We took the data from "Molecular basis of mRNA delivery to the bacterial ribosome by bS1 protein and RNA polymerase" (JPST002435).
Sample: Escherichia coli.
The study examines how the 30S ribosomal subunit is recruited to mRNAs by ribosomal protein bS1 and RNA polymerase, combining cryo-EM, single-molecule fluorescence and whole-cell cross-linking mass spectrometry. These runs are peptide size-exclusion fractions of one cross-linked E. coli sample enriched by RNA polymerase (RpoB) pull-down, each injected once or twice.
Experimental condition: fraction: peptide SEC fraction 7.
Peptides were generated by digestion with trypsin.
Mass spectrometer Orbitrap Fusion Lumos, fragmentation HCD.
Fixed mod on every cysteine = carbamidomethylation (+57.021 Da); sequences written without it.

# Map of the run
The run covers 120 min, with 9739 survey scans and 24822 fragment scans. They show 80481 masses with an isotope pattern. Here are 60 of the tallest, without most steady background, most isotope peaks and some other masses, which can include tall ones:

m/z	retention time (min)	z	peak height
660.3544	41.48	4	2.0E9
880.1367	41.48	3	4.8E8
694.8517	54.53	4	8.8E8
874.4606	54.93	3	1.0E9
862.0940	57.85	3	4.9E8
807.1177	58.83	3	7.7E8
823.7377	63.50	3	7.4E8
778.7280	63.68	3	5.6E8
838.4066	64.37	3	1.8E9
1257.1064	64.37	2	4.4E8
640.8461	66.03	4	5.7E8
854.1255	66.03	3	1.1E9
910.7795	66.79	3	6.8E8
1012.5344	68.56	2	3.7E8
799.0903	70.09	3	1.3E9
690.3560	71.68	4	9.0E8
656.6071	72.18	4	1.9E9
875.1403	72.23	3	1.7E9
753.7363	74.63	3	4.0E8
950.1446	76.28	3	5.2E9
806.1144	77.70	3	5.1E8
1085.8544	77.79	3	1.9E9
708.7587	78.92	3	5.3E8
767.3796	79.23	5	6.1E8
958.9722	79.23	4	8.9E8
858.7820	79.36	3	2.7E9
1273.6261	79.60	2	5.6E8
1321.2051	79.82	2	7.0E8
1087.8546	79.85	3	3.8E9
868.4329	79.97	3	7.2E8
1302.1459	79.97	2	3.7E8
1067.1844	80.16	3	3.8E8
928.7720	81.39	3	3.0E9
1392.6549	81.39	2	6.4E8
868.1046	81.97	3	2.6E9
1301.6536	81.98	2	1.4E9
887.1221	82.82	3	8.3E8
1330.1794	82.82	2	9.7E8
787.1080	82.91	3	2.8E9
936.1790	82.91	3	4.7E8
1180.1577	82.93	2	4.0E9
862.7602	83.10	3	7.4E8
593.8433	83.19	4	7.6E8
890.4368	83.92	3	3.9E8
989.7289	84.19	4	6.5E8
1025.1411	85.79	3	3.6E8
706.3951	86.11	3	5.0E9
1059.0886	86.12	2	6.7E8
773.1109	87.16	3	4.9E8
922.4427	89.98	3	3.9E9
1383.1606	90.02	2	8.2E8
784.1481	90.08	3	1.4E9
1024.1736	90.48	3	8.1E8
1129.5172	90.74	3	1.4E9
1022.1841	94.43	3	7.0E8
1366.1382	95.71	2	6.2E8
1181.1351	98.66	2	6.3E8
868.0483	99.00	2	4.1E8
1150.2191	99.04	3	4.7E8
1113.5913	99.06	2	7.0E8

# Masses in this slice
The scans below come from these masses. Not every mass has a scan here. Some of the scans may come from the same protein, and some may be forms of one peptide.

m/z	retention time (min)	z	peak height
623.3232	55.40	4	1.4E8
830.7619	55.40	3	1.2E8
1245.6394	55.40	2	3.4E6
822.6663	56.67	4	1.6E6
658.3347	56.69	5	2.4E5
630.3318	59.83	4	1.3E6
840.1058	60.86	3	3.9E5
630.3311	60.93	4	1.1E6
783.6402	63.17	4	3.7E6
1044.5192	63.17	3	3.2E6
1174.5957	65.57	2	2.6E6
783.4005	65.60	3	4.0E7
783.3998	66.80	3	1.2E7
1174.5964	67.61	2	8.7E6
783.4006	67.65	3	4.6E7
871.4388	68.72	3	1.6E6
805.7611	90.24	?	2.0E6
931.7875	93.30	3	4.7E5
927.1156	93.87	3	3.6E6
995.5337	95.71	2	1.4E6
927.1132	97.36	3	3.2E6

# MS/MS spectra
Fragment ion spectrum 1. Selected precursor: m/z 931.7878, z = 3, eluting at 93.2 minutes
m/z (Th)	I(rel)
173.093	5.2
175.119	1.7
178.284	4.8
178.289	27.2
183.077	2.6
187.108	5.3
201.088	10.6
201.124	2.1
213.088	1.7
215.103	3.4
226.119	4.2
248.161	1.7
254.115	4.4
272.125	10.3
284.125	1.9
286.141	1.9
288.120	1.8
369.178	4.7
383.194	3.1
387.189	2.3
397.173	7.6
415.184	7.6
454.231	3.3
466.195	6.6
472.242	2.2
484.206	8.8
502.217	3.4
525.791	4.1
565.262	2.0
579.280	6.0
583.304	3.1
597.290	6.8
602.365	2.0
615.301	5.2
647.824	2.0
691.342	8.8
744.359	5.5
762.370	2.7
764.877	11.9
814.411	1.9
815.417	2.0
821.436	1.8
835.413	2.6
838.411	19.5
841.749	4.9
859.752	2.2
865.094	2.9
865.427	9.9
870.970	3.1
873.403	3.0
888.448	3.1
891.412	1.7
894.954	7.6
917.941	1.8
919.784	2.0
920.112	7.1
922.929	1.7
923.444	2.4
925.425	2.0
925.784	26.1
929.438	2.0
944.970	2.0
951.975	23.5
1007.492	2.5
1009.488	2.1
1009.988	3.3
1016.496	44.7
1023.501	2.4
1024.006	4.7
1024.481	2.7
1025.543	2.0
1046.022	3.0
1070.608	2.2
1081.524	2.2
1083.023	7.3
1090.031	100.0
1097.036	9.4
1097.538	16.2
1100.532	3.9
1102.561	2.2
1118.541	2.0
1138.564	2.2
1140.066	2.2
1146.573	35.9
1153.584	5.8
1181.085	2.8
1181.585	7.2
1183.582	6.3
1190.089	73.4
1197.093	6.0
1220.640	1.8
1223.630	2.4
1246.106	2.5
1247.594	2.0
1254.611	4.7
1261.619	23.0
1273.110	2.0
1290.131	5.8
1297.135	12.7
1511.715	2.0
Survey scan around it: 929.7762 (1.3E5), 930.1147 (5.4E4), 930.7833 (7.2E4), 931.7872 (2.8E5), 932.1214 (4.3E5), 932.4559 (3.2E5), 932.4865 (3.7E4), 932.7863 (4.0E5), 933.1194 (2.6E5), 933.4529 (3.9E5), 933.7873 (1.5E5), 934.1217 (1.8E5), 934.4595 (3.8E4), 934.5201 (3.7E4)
Sequence: EAAE[+14.0157]SLFENLFFSEDR[+14.0157]YDLSAVGR
Estimated confidence: 50%
Other possibilities: EAAE[+14.0157]SLFENLFFSEDRYD[+14.0157]LSAVGR (confidence 35%)
Same sequence; the site is what is uncertain.
Source protein: DNA-directed RNA polymerase subunit beta (rpoB, P0A8V4)
Peak identities (first sequence): 175.119 y1 +R; 602.365 y6; 525.791 y9^2 +R[+14.0157]YD; 583.304 y10^2 +D; 647.824 y11^2 +E; 691.342 y12^2 +S; 764.877 y13^2 +F; 838.411 y14^2 +F; 894.954 y15^2 +L; 951.975 y16^2 +N; 1016.496 y17^2 +E; 1090.031 y18^2 +F; 1146.573 y19^2 +L; 1190.089 y20^2 +S; 1261.619 y21^2 +E[+14.0157]; 1297.135 y22^2 +A; 865.094 y22^3; 201.088 b2 +EA; 272.125 b3 +A; 415.184 b4 +E[+14.0157]; 502.217 b5 +S; 615.301 b6 +L; 762.370 b7 +F; 891.412 b8 +E; 1118.541 b10 +NL; 1511.715 y13-NH3; 1007.492 y17-H2O^2; 1081.524 y18-NH3^2; 1181.085 y20-H2O^2; 1181.585 y20-NH3^2; 183.077 b2-H2O; 254.115 b3-H2O; 397.173 b4-H2O; 484.206 b5-H2O; 597.290 b6-H2O; 744.359 b7-H2O; 873.403 b8-H2O; 1100.532 b10-H2O; 1247.594 b11-H2O; 173.093 a2; 387.189 a4; 925.784 p-H2O^3; 187.108 int AE[+14.0157]-CO; 201.124 int SL; 215.103 int AE[+14.0157]; 286.141 int AAE[+14.0157]

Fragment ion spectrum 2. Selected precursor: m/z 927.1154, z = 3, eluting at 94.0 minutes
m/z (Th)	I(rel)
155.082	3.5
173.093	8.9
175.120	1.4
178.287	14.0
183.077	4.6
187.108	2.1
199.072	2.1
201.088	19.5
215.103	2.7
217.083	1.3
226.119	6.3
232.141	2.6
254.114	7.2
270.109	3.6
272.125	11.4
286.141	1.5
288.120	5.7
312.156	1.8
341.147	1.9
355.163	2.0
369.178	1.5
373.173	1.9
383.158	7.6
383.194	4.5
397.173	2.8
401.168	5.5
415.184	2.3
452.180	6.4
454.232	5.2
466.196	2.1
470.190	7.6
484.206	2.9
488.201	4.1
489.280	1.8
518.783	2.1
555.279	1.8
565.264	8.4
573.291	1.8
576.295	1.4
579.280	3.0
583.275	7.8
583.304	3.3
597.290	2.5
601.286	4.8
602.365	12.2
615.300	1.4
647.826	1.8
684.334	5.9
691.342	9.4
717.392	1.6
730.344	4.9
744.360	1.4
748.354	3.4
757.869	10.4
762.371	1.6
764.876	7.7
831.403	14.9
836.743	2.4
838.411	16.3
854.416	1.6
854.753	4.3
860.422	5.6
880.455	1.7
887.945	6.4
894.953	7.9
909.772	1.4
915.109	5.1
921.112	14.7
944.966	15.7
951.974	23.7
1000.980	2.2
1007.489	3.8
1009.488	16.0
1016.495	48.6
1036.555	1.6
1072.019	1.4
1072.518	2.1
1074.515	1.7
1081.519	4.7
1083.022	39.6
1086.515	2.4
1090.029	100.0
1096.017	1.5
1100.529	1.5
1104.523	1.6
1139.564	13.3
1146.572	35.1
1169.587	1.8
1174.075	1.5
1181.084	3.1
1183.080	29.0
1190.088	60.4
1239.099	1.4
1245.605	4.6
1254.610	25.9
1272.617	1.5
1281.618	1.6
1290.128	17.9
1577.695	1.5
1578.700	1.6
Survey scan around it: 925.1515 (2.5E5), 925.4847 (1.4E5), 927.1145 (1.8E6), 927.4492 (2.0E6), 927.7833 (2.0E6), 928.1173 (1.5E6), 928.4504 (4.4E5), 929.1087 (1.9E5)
Sequence: unidentified

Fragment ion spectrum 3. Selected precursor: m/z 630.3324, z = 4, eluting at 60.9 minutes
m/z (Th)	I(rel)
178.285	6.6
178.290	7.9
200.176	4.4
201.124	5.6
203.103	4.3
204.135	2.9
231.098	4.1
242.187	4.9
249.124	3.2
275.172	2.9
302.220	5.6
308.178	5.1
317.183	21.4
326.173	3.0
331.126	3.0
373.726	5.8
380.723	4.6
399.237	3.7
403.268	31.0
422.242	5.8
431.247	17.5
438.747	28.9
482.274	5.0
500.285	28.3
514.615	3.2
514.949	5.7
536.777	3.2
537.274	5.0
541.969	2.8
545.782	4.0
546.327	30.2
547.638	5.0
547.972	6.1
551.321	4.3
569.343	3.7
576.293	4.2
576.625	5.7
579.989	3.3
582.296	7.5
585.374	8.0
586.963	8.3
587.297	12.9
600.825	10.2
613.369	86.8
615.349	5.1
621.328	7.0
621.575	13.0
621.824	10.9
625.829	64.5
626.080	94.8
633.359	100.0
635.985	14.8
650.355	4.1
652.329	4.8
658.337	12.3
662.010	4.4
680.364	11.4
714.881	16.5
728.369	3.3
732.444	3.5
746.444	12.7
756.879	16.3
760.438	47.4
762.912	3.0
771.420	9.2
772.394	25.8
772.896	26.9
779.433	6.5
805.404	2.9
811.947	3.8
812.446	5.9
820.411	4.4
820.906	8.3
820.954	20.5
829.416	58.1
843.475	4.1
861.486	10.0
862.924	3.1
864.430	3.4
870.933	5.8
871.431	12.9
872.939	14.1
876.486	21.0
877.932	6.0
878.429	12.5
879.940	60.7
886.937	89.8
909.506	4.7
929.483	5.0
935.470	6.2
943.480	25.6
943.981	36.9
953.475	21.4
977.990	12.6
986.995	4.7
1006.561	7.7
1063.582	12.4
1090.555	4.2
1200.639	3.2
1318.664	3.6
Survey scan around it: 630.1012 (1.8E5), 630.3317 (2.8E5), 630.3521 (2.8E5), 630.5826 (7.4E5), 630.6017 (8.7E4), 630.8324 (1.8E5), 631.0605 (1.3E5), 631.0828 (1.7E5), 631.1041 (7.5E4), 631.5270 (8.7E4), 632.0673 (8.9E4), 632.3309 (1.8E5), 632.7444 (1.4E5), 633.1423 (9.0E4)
Sequence: RIETLFTNDLDHGPYISE[+14.0157]TLR[+14.0157]
Estimated confidence: 90%
Source protein: DNA-directed RNA polymerase subunit beta (rpoB, P0A8V4)
Peak identities: 302.220 y2 +LR[+14.0157]; 403.268 y3 +T; 546.327 y4 +E[+14.0157]; 633.359 y5 +S; 317.183 y5^2; 746.444 y6 +I; 373.726 y6^2; 909.506 y7 +Y; 1006.561 y8 +P; 1063.582 y9 +G; 1200.639 y10 +H; 600.825 y10^2; 658.337 y11^2 +D; 714.881 y12^2 +L; 772.394 y13^2 +D; 829.416 y14^2 +N; 879.940 y15^2 +T; 586.963 y15^3; 953.475 y16^2 +F; 635.985 y16^3; 399.237 b3 +RIE; 500.285 b4 +T; 613.369 b5 +L; 760.438 b6 +F; 380.723 b6^2; 861.486 b7 +T; 431.247 b7^2; 1090.555 b9 +ND; 545.782 b9^2; 1318.664 b11 +LD; 728.369 b12^2 +H; 756.879 b13^2 +G; 805.404 b14^2 +P; 537.274 b14^3; 886.937 b15^2 +Y; 943.480 b16^2 +I; 986.995 b17^2 +S; 615.349 y5-H2O; 308.178 y5-H2O^2; 820.411 y14-H2O^2; 820.906 y14-NH3^2; 870.933 y15-H2O^2; 871.431 y15-NH3^2; 482.274 b4-H2O; 843.475 b7-H2O; 422.242 b7-H2O^2; 536.777 b9-H2O^2; 877.932 b15-H2O^2; 878.429 b15-NH3^2; 977.990 b17-H2O^2; 585.374 a5; 732.444 a6; 625.829 p-H2O^4; 626.080 p-NH3^4; 201.124 int IS; 203.103 int ET-CO; 231.098 int ET; 249.124 int FT; 331.126 int TND; 587.297 y15^3+i; 772.896 y13^2+i; 943.981 b16^2+i

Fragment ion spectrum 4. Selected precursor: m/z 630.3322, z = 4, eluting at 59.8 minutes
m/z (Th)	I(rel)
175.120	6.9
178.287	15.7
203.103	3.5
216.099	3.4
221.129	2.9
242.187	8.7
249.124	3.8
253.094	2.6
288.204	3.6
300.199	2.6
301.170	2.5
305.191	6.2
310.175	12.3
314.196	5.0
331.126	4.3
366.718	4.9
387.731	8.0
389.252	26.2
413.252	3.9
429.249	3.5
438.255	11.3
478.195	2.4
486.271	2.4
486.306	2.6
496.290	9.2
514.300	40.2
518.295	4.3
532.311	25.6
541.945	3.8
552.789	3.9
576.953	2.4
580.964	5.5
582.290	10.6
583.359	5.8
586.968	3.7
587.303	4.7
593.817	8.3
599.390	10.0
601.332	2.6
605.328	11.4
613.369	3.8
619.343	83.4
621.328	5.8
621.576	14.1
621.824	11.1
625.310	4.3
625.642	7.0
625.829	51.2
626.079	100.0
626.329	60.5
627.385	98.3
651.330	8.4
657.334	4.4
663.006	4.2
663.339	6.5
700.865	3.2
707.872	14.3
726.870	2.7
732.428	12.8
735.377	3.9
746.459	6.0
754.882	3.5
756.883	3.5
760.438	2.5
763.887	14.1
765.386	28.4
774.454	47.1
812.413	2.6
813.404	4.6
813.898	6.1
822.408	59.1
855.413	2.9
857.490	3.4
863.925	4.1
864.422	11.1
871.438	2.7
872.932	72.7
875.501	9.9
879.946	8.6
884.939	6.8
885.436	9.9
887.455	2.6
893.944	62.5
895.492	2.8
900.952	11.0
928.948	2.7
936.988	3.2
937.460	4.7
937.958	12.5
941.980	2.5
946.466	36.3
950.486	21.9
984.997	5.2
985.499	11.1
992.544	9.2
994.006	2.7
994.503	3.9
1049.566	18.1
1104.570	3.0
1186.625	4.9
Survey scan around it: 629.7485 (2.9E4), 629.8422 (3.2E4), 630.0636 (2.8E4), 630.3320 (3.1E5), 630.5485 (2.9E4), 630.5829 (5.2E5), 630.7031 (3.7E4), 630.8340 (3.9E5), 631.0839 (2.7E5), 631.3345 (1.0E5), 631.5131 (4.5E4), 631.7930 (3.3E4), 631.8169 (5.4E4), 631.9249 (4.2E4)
Sequence: RIE[+14.0157]TLFTNDLDHGPYISE[+14.0157]TLR
Estimated confidence: 55%
Other possibilities: R[+14.0157]IETLFTNDLDHGPYISE[+14.0157]TLR (confidence 30%)
Same sequence; the site is what is uncertain.
Source protein: DNA-directed RNA polymerase subunit beta (rpoB, P0A8V4)
Peak identities (first sequence): 175.120 y1 +R; 288.204 y2 +L; 389.252 y3 +T; 532.311 y4 +E[+14.0157]; 619.343 y5 +S; 310.175 y5^2; 732.428 y6 +I; 366.718 y6^2; 895.492 y7 +Y; 992.544 y8 +P; 1049.566 y9 +G; 1186.625 y10 +H; 593.817 y10^2; 651.330 y11^2 +D; 707.872 y12^2 +L; 765.386 y13^2 +D; 822.408 y14^2 +N; 872.932 y15^2 +T; 582.290 y15^3; 946.466 y16^2 +F; 413.252 b3 +RIE[+14.0157]; 514.300 b4 +T; 627.385 b5 +L; 314.196 b5^2; 774.454 b6 +F; 387.731 b6^2; 875.501 b7 +T; 438.255 b7^2; 1104.570 b9 +ND; 552.789 b9^2; 735.377 b12^2 +LDH; 763.887 b13^2 +G; 812.413 b14^2 +P; 541.945 b14^3; 893.944 b15^2 +Y; 950.486 b16^2 +I; 994.006 b17^2 +S; 663.006 b17^3; 601.332 y5-H2O; 301.170 y5-H2O^2; 813.404 y14-H2O^2; 813.898 y14-NH3^2; 863.925 y15-H2O^2; 864.422 y15-NH3^2; 937.460 y16-H2O^2; 937.958 y16-NH3^2; 994.503 y17-NH3^2; 496.290 b4-H2O; 305.191 b5-H2O^2; 857.490 b7-H2O; 429.249 b7-H2O^2; 486.271 b8-H2O^2; 754.882 b13-H2O^2; 884.939 b15-H2O^2; 885.436 b15-NH3^2; 941.980 b16-NH3^2; 984.997 b17-H2O^2; 985.499 b17-NH3^2; 486.306 a4; 599.390 a5; 746.459 a6; 625.829 p-H2O^4; 626.079 p-NH3^4; 216.099 int TN; 221.129 int FT-CO; 249.124 int FT; 253.094 int DH; 331.126 int TND; 478.195 int FTND; 626.329 p-NH3^4+i; 663.339 b17^3+i

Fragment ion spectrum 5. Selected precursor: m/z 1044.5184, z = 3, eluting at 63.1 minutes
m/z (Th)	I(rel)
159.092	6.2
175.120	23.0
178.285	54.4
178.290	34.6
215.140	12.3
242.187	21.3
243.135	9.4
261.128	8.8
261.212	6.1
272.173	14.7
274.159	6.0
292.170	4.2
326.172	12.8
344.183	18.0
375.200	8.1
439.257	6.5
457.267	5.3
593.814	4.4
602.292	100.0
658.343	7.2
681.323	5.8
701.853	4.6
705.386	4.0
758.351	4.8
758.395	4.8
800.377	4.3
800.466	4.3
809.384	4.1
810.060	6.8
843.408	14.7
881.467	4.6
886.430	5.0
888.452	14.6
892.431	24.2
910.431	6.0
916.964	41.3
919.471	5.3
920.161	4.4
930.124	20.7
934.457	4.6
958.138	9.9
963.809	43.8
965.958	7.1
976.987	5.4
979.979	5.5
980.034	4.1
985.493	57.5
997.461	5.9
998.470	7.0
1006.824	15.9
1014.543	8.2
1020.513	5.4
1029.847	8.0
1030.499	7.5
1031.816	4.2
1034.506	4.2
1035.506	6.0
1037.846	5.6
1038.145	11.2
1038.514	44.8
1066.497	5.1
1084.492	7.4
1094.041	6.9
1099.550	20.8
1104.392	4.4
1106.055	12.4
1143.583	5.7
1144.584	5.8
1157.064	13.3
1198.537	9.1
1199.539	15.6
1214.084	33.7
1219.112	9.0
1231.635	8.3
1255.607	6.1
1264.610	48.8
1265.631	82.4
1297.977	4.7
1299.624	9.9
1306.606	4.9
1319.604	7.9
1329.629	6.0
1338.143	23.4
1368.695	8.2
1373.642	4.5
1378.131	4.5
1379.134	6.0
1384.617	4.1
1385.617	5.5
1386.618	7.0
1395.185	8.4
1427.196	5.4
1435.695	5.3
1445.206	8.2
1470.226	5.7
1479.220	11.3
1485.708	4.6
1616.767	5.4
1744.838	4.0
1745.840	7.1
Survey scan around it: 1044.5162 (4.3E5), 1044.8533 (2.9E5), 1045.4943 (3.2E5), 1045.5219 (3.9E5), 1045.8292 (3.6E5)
Sequence: IETLFTNDLDHGPYISETLRVDPTNDR
Estimated confidence: 99%
Source protein: DNA-directed RNA polymerase subunit beta (rpoB, P0A8V4)
Peak identities: 175.120 y1 +R; 602.292 y5; 593.814 y10^2; 658.343 y11^2 +E; 701.853 y12^2 +S; 758.395 y13^2 +I; 888.452 y15^2 +PY; 916.964 y16^2 +G; 985.493 y17^2 +H; 1099.550 y19^2 +LD; 1157.064 y20^2 +D; 1214.084 y21^2 +N; 1264.610 y22^2 +T; 1338.143 y23^2 +F; 930.124 y24^3 +L; 1445.206 y25^2 +T; 963.809 y25^3; 1006.824 y26^3 +E; 243.135 b2 +IE; 344.183 b3 +T; 457.267 b4 +L; 705.386 b6 +FT; 934.457 b8 +ND; 1299.624 b11 +LDH; 1616.767 b14 +GPY; 1265.631 b22^2; 1479.220 b26^2; 976.987 y17-NH3^2; 1255.607 y22-H2O^2; 1329.629 y23-NH3^2; 326.172 b3-H2O; 439.257 b4-H2O; 1435.695 b13-H2O; 800.377 b14-NH3^2; 215.140 a2; 1038.514 p-H2O^3

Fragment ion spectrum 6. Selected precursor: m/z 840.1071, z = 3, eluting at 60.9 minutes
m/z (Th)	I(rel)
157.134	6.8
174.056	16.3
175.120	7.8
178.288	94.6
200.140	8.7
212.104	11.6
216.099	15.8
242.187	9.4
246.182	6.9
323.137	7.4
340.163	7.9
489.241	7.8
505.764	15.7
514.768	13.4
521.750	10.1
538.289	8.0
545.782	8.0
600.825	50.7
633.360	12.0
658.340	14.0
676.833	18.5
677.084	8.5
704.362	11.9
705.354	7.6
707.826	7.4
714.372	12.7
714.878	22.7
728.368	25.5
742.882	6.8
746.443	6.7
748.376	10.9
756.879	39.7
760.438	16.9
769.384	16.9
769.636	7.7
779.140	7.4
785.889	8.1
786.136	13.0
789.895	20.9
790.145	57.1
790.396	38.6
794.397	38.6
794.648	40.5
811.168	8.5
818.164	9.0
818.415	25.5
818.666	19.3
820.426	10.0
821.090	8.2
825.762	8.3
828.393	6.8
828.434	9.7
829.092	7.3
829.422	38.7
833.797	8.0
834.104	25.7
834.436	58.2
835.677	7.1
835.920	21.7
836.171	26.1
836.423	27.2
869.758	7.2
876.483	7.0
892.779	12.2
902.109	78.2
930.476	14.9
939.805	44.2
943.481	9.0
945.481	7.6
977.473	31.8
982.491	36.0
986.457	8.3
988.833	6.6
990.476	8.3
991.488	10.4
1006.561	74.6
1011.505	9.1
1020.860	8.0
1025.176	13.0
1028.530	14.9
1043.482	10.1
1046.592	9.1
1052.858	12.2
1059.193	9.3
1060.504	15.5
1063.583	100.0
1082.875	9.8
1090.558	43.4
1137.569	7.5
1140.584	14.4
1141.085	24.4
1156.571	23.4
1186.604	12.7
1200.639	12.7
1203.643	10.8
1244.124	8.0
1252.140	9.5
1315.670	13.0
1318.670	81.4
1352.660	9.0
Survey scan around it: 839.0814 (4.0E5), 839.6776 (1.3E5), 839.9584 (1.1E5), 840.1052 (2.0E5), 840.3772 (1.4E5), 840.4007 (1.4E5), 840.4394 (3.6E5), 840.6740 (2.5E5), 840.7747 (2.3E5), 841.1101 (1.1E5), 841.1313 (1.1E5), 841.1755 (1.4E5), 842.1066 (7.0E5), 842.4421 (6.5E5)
Sequence: RIETLFTNDLDHGPYISE[+14.0157]TLR[+14.0157]
Estimated confidence: 35%
Source protein: DNA-directed RNA polymerase subunit beta (rpoB, P0A8V4), if the peptide is right
Peak identities: 633.360 y5; 746.443 y6 +I; 1006.561 y8 +PY; 1063.583 y9 +G; 1200.639 y10 +H; 600.825 y10^2; 1315.670 y11 +D; 658.340 y11^2; 714.878 y12^2 +L; 829.422 y14^2 +ND; 760.438 b6; 1090.558 b9 +TND; 545.782 b9^2; 1203.643 b10 +L; 1318.670 b11 +D; 728.368 b12^2 +H; 756.879 b13^2 +G; 943.481 b16^2 +PYI; 834.104 p-H2O^3; 834.436 p-NH3^3

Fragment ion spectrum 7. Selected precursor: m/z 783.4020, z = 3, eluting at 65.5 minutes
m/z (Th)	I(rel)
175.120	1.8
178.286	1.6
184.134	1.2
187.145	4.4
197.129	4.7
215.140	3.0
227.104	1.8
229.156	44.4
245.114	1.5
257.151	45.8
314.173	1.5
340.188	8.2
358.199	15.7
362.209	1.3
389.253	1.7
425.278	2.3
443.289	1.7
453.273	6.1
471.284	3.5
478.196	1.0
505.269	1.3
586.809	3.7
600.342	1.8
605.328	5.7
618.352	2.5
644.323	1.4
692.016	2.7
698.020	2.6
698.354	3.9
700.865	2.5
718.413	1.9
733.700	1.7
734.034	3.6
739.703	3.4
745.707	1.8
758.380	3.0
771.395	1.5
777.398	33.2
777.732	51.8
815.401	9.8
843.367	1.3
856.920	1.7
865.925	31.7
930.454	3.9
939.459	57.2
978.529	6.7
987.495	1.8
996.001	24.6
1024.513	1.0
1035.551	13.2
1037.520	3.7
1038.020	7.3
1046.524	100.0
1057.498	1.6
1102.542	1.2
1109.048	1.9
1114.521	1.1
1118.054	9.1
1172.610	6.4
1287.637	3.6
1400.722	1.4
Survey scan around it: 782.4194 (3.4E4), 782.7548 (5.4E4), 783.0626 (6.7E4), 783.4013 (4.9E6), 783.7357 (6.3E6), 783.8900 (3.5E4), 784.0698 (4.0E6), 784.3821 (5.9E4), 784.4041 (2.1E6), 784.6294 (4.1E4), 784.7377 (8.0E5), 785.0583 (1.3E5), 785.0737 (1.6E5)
Sequence: IE[+14.0157]TLFTNDLDHGPYISETLR
Estimated confidence: 90%
Source protein: DNA-directed RNA polymerase subunit beta (rpoB, P0A8V4)
Peak identities: 175.120 y1 +R; 389.253 y3 +TL; 605.328 y5 +SE; 718.413 y6 +I; 978.529 y8 +PY; 1035.551 y9 +G; 1172.610 y10 +H; 586.809 y10^2; 1287.637 y11 +D; 644.323 y11^2; 1400.722 y12 +L; 700.865 y12^2; 758.380 y13^2 +D; 815.401 y14^2 +N; 865.925 y15^2 +T; 939.459 y16^2 +F; 996.001 y17^2 +L; 1046.524 y18^2 +T; 698.020 y18^3; 1118.054 y19^2 +E[+14.0157]; 745.707 y19^3; 257.151 b2 +IE[+14.0157]; 358.199 b3 +T; 471.284 b4 +L; 618.352 b5 +F; 856.920 y15-H2O^2; 987.495 y17-NH3^2; 1037.520 y18-H2O^2; 1038.020 y18-NH3^2; 1109.048 y19-H2O^2; 340.188 b3-H2O; 453.273 b4-H2O; 600.342 b5-H2O; 930.454 b8-H2O; 229.156 a2; 443.289 a4; 777.398 p-H2O^3; 777.732 p-NH3^3; 187.145 int TL-CO; 197.129 int TL-H2O; 215.140 int TL; 227.104 int E[+14.0157]T-H2O; 245.114 int E[+14.0157]T; 362.209 int TLF; 478.196 int FTND; 505.269 int E[+14.0157]TLF; 698.354 y18^3+i

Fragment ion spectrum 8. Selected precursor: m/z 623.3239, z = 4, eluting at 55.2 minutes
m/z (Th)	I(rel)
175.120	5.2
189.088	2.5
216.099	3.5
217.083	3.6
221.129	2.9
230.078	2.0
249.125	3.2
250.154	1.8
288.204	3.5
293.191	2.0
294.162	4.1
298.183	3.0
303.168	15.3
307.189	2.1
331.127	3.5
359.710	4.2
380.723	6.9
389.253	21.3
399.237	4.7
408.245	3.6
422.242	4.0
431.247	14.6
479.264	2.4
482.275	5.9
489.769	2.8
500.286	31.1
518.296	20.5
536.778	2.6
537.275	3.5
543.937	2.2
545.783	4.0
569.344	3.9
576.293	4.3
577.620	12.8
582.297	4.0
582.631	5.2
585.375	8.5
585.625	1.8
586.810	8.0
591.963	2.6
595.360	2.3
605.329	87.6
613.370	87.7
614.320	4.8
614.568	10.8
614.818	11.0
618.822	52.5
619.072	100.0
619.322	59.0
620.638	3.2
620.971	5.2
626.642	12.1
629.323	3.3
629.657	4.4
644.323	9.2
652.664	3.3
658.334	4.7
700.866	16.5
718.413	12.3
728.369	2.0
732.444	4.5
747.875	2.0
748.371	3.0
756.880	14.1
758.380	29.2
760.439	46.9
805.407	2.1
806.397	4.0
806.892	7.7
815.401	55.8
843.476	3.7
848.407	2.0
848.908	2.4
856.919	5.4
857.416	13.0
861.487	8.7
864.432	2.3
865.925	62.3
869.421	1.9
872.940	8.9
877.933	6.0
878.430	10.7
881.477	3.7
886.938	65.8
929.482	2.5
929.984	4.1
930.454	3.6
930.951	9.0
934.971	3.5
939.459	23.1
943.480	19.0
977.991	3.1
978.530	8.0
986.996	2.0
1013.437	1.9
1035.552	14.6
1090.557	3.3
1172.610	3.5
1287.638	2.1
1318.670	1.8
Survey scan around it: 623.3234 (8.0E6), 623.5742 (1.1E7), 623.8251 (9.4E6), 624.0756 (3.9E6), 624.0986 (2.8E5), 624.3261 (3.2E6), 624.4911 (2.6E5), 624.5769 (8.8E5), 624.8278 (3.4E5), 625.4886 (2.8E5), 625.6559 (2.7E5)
Relative to scan 3, the neutral mass is about 28.03 Da lighter. Shared peaks include that scan's b11, b12^2, b13^2, b14^2, b14^3, b15^2, b16^2 and b17^2. Shifted by that mass, divided by the ion's charge: that scan's y4 to 518.296, y5 to 605.329, y5^2 to 303.168, y6 to 718.413, y6^2 to 359.710.
Sequence: RIETLFTNDLDHGPYISETLR
Estimated confidence: 99%
Source protein: DNA-directed RNA polymerase subunit beta (rpoB, P0A8V4)
Peak identities: 175.120 y1 +R; 288.204 y2 +L; 389.253 y3 +T; 518.296 y4 +E; 605.329 y5 +S; 303.168 y5^2; 718.413 y6 +I; 359.710 y6^2; 881.477 y7 +Y; 978.530 y8 +P; 489.769 y8^2; 1035.552 y9 +G; 1172.610 y10 +H; 586.810 y10^2; 1287.638 y11 +D; 644.323 y11^2; 700.866 y12^2 +L; 758.380 y13^2 +D; 815.401 y14^2 +N; 543.937 y14^3; 865.925 y15^2 +T; 577.620 y15^3; 939.459 y16^2 +F; 626.642 y16^3; 399.237 b3 +RIE; 500.286 b4 +T; 613.370 b5 +L; 307.189 b5^2; 760.439 b6 +F; 380.723 b6^2; 861.487 b7 +T; 431.247 b7^2; 1090.557 b9 +ND; 545.783 b9^2; 1318.670 b11 +LD; 728.369 b12^2 +H; 756.880 b13^2 +G; 805.407 b14^2 +P; 537.275 b14^3; 886.938 b15^2 +Y; 943.480 b16^2 +I; 629.323 b16^3; 986.996 b17^2 +S; 658.334 b17^3; 294.162 y5-H2O^2; 806.397 y14-H2O^2; 806.892 y14-NH3^2; 856.919 y15-H2O^2; 857.416 y15-NH3^2; 930.454 y16-H2O^2; 930.951 y16-NH3^2; 482.275 b4-H2O; 595.360 b5-H2O; 298.183 b5-H2O^2; 843.476 b7-H2O; 422.242 b7-H2O^2; 479.264 b8-H2O^2; 536.778 b9-H2O^2; 747.875 b13-H2O^2; 748.371 b13-NH3^2; 877.933 b15-H2O^2; 878.430 b15-NH3^2; 934.971 b16-NH3^2; 977.991 b17-H2O^2; 585.375 a5; 732.444 a6; 618.822 p-H2O^4; 619.072 p-NH3^4; 189.088 int SE-CO; 216.099 int TN; 217.083 int SE; 221.129 int FT-CO; 230.078 int ND; 249.125 int FT; 331.127 int TND; 619.322 p-NH3^4+i; 629.657 b16^3+i

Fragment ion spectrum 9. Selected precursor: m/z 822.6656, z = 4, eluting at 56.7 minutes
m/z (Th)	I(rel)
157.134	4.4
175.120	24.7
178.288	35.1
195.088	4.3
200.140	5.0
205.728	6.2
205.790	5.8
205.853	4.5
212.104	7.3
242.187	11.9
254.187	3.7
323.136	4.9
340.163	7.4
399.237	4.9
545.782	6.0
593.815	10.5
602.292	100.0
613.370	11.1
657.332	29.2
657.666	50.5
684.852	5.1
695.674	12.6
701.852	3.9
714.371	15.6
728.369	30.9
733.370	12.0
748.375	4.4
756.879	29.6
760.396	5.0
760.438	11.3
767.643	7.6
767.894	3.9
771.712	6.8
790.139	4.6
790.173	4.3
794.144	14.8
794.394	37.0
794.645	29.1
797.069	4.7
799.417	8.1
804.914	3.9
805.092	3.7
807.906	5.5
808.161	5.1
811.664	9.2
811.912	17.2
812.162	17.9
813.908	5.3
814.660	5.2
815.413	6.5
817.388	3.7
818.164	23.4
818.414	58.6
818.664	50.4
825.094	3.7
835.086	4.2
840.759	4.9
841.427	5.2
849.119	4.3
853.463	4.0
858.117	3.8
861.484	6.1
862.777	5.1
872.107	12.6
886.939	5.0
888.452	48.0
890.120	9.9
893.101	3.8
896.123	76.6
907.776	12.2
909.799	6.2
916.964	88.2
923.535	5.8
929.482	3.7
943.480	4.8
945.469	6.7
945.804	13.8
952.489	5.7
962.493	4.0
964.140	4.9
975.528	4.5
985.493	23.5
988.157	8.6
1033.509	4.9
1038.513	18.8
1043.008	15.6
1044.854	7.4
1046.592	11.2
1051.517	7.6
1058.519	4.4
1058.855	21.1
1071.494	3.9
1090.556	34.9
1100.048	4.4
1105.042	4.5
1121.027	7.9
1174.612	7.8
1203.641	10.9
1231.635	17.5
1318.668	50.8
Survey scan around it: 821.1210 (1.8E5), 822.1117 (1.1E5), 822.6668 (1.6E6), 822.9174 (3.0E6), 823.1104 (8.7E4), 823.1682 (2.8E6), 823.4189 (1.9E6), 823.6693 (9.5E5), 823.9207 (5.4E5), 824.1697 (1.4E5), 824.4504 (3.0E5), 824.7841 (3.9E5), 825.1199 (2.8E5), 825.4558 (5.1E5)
Relative to scan 5, this peptide measures about 156.10 Da heavier. Recurring here: scan 5's y1, y5, y10^2, y12^2, y15^2, y16^2 and y17^2. Moved by the same mass: that scan's b2 to 399.237 (b3 here), b4 to 613.370 (b5 here), b6 to 861.484 (b7 here), b8 to 1090.556 (b9 here).
Sequence: RIETLFTNDLDHGPYISETLRVDPTNDR
Estimated confidence: 99%
Source protein: DNA-directed RNA polymerase subunit beta (rpoB, P0A8V4)
Peak identities: 175.120 y1 +R; 602.292 y5; 593.815 y10^2; 701.852 y12^2 +SE; 888.452 y15^2 +PYI; 916.964 y16^2 +G; 985.493 y17^2 +H; 657.332 y17^3; 1043.008 y18^2 +D; 695.674 y18^3; 733.370 y19^3 +L; 771.712 y20^3 +D; 399.237 b3 +RIE; 613.370 b5 +TL; 760.438 b6 +F; 861.484 b7 +T; 975.528 b8 +N; 1090.556 b9 +D; 545.782 b9^2; 1203.641 b10 +L; 1318.668 b11 +D; 728.369 b12^2 +H; 756.879 b13^2 +G; 886.939 b15^2 +PY; 943.480 b16^2 +I; 1051.517 b18^2 +SE; 896.123 b23^3; 1038.513 b27^3; 818.164 p-H2O^4; 818.414 p-NH3^4; 195.088 int HG; 657.666 y17^3+i; 818.664 p-NH3^4+i

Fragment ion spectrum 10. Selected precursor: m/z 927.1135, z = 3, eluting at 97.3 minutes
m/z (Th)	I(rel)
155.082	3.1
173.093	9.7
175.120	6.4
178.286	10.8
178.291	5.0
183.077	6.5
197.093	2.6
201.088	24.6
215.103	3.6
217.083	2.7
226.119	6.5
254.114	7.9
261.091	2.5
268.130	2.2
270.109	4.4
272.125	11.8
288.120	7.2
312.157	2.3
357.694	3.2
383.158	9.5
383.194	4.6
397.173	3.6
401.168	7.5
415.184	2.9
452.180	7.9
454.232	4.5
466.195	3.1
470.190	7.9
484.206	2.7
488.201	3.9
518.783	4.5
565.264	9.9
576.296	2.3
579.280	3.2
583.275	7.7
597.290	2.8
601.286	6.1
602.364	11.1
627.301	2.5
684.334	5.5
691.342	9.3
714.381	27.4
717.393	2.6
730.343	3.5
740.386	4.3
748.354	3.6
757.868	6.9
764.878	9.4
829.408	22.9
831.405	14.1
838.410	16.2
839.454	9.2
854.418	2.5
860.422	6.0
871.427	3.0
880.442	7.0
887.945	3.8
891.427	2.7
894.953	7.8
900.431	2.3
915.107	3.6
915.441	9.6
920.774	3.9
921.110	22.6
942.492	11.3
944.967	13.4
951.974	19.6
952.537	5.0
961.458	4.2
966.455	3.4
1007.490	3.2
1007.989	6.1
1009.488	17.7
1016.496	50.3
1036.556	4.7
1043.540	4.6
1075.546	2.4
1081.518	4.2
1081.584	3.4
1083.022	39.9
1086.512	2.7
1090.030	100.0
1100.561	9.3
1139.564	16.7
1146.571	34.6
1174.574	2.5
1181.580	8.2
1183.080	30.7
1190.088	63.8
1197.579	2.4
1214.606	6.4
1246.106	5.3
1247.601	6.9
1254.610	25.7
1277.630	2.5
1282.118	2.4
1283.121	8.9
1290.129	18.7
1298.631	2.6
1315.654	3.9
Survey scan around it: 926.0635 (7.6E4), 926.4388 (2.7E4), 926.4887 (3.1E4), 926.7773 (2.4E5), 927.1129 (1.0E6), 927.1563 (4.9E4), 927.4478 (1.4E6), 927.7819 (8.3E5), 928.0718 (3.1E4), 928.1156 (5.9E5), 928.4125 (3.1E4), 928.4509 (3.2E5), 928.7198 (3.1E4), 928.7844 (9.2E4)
Sequence: EAAESLFENLFFSE[+14.0157]DRYDLSAVGR
Estimated confidence: 65%
Other possibilities: EAAESLFE[+14.0157]NLFFSEDRYDLSAVGR (confidence 15%)
Same sequence; the site is what is uncertain.
Source protein: DNA-directed RNA polymerase subunit beta (rpoB, P0A8V4), if the peptide is right
Peak identities (first sequence): 175.120 y1 +R; 602.364 y6; 717.393 y7 +D; 1036.556 y9 +RY; 518.783 y9^2; 576.296 y10^2 +D; 691.342 y12^2 +SE[+14.0157]; 764.878 y13^2 +F; 838.410 y14^2 +F; 894.953 y15^2 +L; 951.974 y16^2 +N; 1016.496 y17^2 +E; 1090.030 y18^2 +F; 1146.571 y19^2 +L; 1190.088 y20^2 +S; 1254.610 y21^2 +E; 1290.129 y22^2 +A; 860.422 y22^3; 201.088 b2 +EA; 272.125 b3 +A; 401.168 b4 +E; 488.201 b5 +S; 601.286 b6 +L; 748.354 b7 +F; 829.408 y14-H2O^2; 1007.490 y17-H2O^2; 1007.989 y17-NH3^2; 1081.518 y18-NH3^2; 1181.580 y20-NH3^2; 1246.106 y21-NH3^2; 183.077 b2-H2O; 254.114 b3-H2O; 383.158 b4-H2O; 470.190 b5-H2O; 583.275 b6-H2O; 730.343 b7-H2O; 1086.512 b10-H2O; 173.093 a2; 921.110 p-H2O^3; 217.083 int ES; 270.109 int AES-H2O; 288.120 int AES

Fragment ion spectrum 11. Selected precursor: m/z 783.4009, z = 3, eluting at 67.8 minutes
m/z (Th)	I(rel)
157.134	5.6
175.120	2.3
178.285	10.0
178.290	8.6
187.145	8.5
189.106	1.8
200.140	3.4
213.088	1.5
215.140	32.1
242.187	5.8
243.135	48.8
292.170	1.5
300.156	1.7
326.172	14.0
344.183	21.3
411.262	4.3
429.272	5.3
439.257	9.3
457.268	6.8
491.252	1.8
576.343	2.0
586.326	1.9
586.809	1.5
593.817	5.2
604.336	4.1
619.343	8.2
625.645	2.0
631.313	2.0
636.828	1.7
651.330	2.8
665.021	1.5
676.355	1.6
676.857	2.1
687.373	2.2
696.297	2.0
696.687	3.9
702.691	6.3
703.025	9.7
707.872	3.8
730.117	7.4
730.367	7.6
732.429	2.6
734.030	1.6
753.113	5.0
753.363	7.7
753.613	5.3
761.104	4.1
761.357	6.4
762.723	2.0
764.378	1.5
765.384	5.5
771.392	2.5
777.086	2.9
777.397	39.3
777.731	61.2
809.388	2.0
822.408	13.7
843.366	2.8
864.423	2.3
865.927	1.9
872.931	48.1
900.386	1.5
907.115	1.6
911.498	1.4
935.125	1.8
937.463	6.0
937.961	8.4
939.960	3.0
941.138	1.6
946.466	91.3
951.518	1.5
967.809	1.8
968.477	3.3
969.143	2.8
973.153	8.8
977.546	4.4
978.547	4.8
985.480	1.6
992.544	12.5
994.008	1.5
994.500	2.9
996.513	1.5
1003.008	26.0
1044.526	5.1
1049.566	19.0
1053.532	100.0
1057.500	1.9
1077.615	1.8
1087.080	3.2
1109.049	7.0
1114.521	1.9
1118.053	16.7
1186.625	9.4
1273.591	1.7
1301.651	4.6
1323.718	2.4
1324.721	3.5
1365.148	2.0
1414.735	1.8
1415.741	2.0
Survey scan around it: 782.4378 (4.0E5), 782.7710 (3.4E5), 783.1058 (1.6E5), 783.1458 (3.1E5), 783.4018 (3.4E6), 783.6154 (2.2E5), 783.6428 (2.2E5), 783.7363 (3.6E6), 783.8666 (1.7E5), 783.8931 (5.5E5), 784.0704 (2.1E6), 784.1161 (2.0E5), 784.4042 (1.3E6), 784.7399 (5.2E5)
Relative to scan 5, the neutral mass is about 783.35 Da lighter. Shared peaks include scan 5's b2, b3, b4 and y1. Shifted by that mass, divided by the ion's charge: scan 5's y17^2 to 593.817 (y10^2 here), y19^2 to 707.872 (y12^2 here), y20^2 to 765.384 (y13^2 here), y21^2 to 822.408 (y14^2 here), y22^2 to 872.931 (y15^2 here).
Sequence: IETLFTNDLDHGPYISE[+14.0157]TLR
Estimated confidence: 85%
Source protein: DNA-directed RNA polymerase subunit beta (rpoB, P0A8V4)
Peak identities: 175.120 y1 +R; 619.343 y5; 732.429 y6 +I; 992.544 y8 +PY; 1049.566 y9 +G; 1186.625 y10 +H; 593.817 y10^2; 1301.651 y11 +D; 651.330 y11^2; 1414.735 y12 +L; 707.872 y12^2; 765.384 y13^2 +D; 822.408 y14^2 +N; 872.931 y15^2 +T; 946.466 y16^2 +F; 1003.008 y17^2 +L; 1053.532 y18^2 +T; 702.691 y18^3; 1118.053 y19^2 +E; 243.135 b2 +IE; 344.183 b3 +T; 457.268 b4 +L; 604.336 b5 +F; 864.423 y15-NH3^2; 937.463 y16-H2O^2; 937.961 y16-NH3^2; 994.008 y17-H2O^2; 994.500 y17-NH3^2; 1044.526 y18-H2O^2; 1109.049 y19-H2O^2; 326.172 b3-H2O; 439.257 b4-H2O; 586.326 b5-H2O; 687.373 b6-H2O; 215.140 a2; 429.272 a4; 576.343 a5; 777.397 p-H2O^3; 777.731 p-NH3^3; 491.252 int ETLF; 703.025 y18^3+i; 1415.741 y12+i

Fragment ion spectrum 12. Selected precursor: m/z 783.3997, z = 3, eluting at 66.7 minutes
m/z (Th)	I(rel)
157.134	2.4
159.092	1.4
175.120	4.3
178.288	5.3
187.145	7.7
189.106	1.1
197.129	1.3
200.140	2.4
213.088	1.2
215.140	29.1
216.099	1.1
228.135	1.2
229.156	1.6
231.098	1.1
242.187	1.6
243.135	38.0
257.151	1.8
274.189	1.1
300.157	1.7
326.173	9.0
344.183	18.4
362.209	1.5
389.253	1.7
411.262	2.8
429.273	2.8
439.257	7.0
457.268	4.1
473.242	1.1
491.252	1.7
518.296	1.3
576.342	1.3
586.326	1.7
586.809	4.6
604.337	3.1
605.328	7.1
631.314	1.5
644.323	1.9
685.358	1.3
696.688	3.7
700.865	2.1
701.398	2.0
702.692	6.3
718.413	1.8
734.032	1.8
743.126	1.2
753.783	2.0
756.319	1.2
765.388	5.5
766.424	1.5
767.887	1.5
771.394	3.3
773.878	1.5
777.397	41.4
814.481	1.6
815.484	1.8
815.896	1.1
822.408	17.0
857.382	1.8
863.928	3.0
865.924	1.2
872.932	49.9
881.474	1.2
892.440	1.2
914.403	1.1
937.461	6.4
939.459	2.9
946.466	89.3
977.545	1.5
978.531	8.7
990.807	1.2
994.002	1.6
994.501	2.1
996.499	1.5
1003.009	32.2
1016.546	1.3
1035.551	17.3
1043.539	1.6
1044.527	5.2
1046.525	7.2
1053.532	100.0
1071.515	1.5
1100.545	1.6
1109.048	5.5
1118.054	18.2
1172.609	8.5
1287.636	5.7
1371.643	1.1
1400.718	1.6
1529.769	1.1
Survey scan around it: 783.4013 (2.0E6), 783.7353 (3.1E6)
Sequence: unidentified

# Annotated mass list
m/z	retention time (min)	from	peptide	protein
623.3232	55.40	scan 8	RIETLFTNDLDHGPYISETLR	rpoB
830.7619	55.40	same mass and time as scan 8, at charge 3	RIETLFTNDLDHGPYISETLR	rpoB
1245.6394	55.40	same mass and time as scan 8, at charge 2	RIETLFTNDLDHGPYISETLR	rpoB
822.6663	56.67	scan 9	RIETLFTNDLDHGPYISETLRVDPTNDR	rpoB
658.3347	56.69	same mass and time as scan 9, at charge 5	RIETLFTNDLDHGPYISETLRVDPTNDR	rpoB
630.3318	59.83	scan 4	RIE[+14.0157]TLFTNDLDHGPYISE[+14.0157]TLR (site uncertain)	rpoB
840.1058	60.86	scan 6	RIETLFTNDLDHGPYISE[+14.0157]TLR[+14.0157] (only a guess)	rpoB, if the peptide is right
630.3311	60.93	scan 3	RIETLFTNDLDHGPYISE[+14.0157]TLR[+14.0157]	rpoB
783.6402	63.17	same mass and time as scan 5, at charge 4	IETLFTNDLDHGPYISETLRVDPTNDR	rpoB
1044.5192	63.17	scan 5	IETLFTNDLDHGPYISETLRVDPTNDR	rpoB
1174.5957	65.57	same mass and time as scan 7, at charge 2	IE[+14.0157]TLFTNDLDHGPYISETLR	rpoB
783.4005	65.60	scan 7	IE[+14.0157]TLFTNDLDHGPYISETLR	rpoB
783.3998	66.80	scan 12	unknown	-
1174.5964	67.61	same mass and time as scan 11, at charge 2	IETLFTNDLDHGPYISE[+14.0157]TLR	rpoB
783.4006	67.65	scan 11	IETLFTNDLDHGPYISE[+14.0157]TLR	rpoB
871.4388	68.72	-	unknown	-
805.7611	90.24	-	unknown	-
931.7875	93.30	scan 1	EAAE[+14.0157]SLFENLFFSEDR[+14.0157]YDLSAVGR (site uncertain)	rpoB
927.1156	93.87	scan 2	unknown	-
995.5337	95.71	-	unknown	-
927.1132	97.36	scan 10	EAAESLFENLFFSE[+14.0157]DRYDLSAVGR (uncertain)	rpoB, if the peptide is right

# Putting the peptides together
- Scans 1, 3, 4, 5, 7, 8, 9 and 11: 5 peptides of DNA-directed RNA polymerase subunit beta (rpoB, P0A8V4). These scans cover residues 332-359 and 379-402 of its 1342 residues. Scans 6 and 10 may belong here too.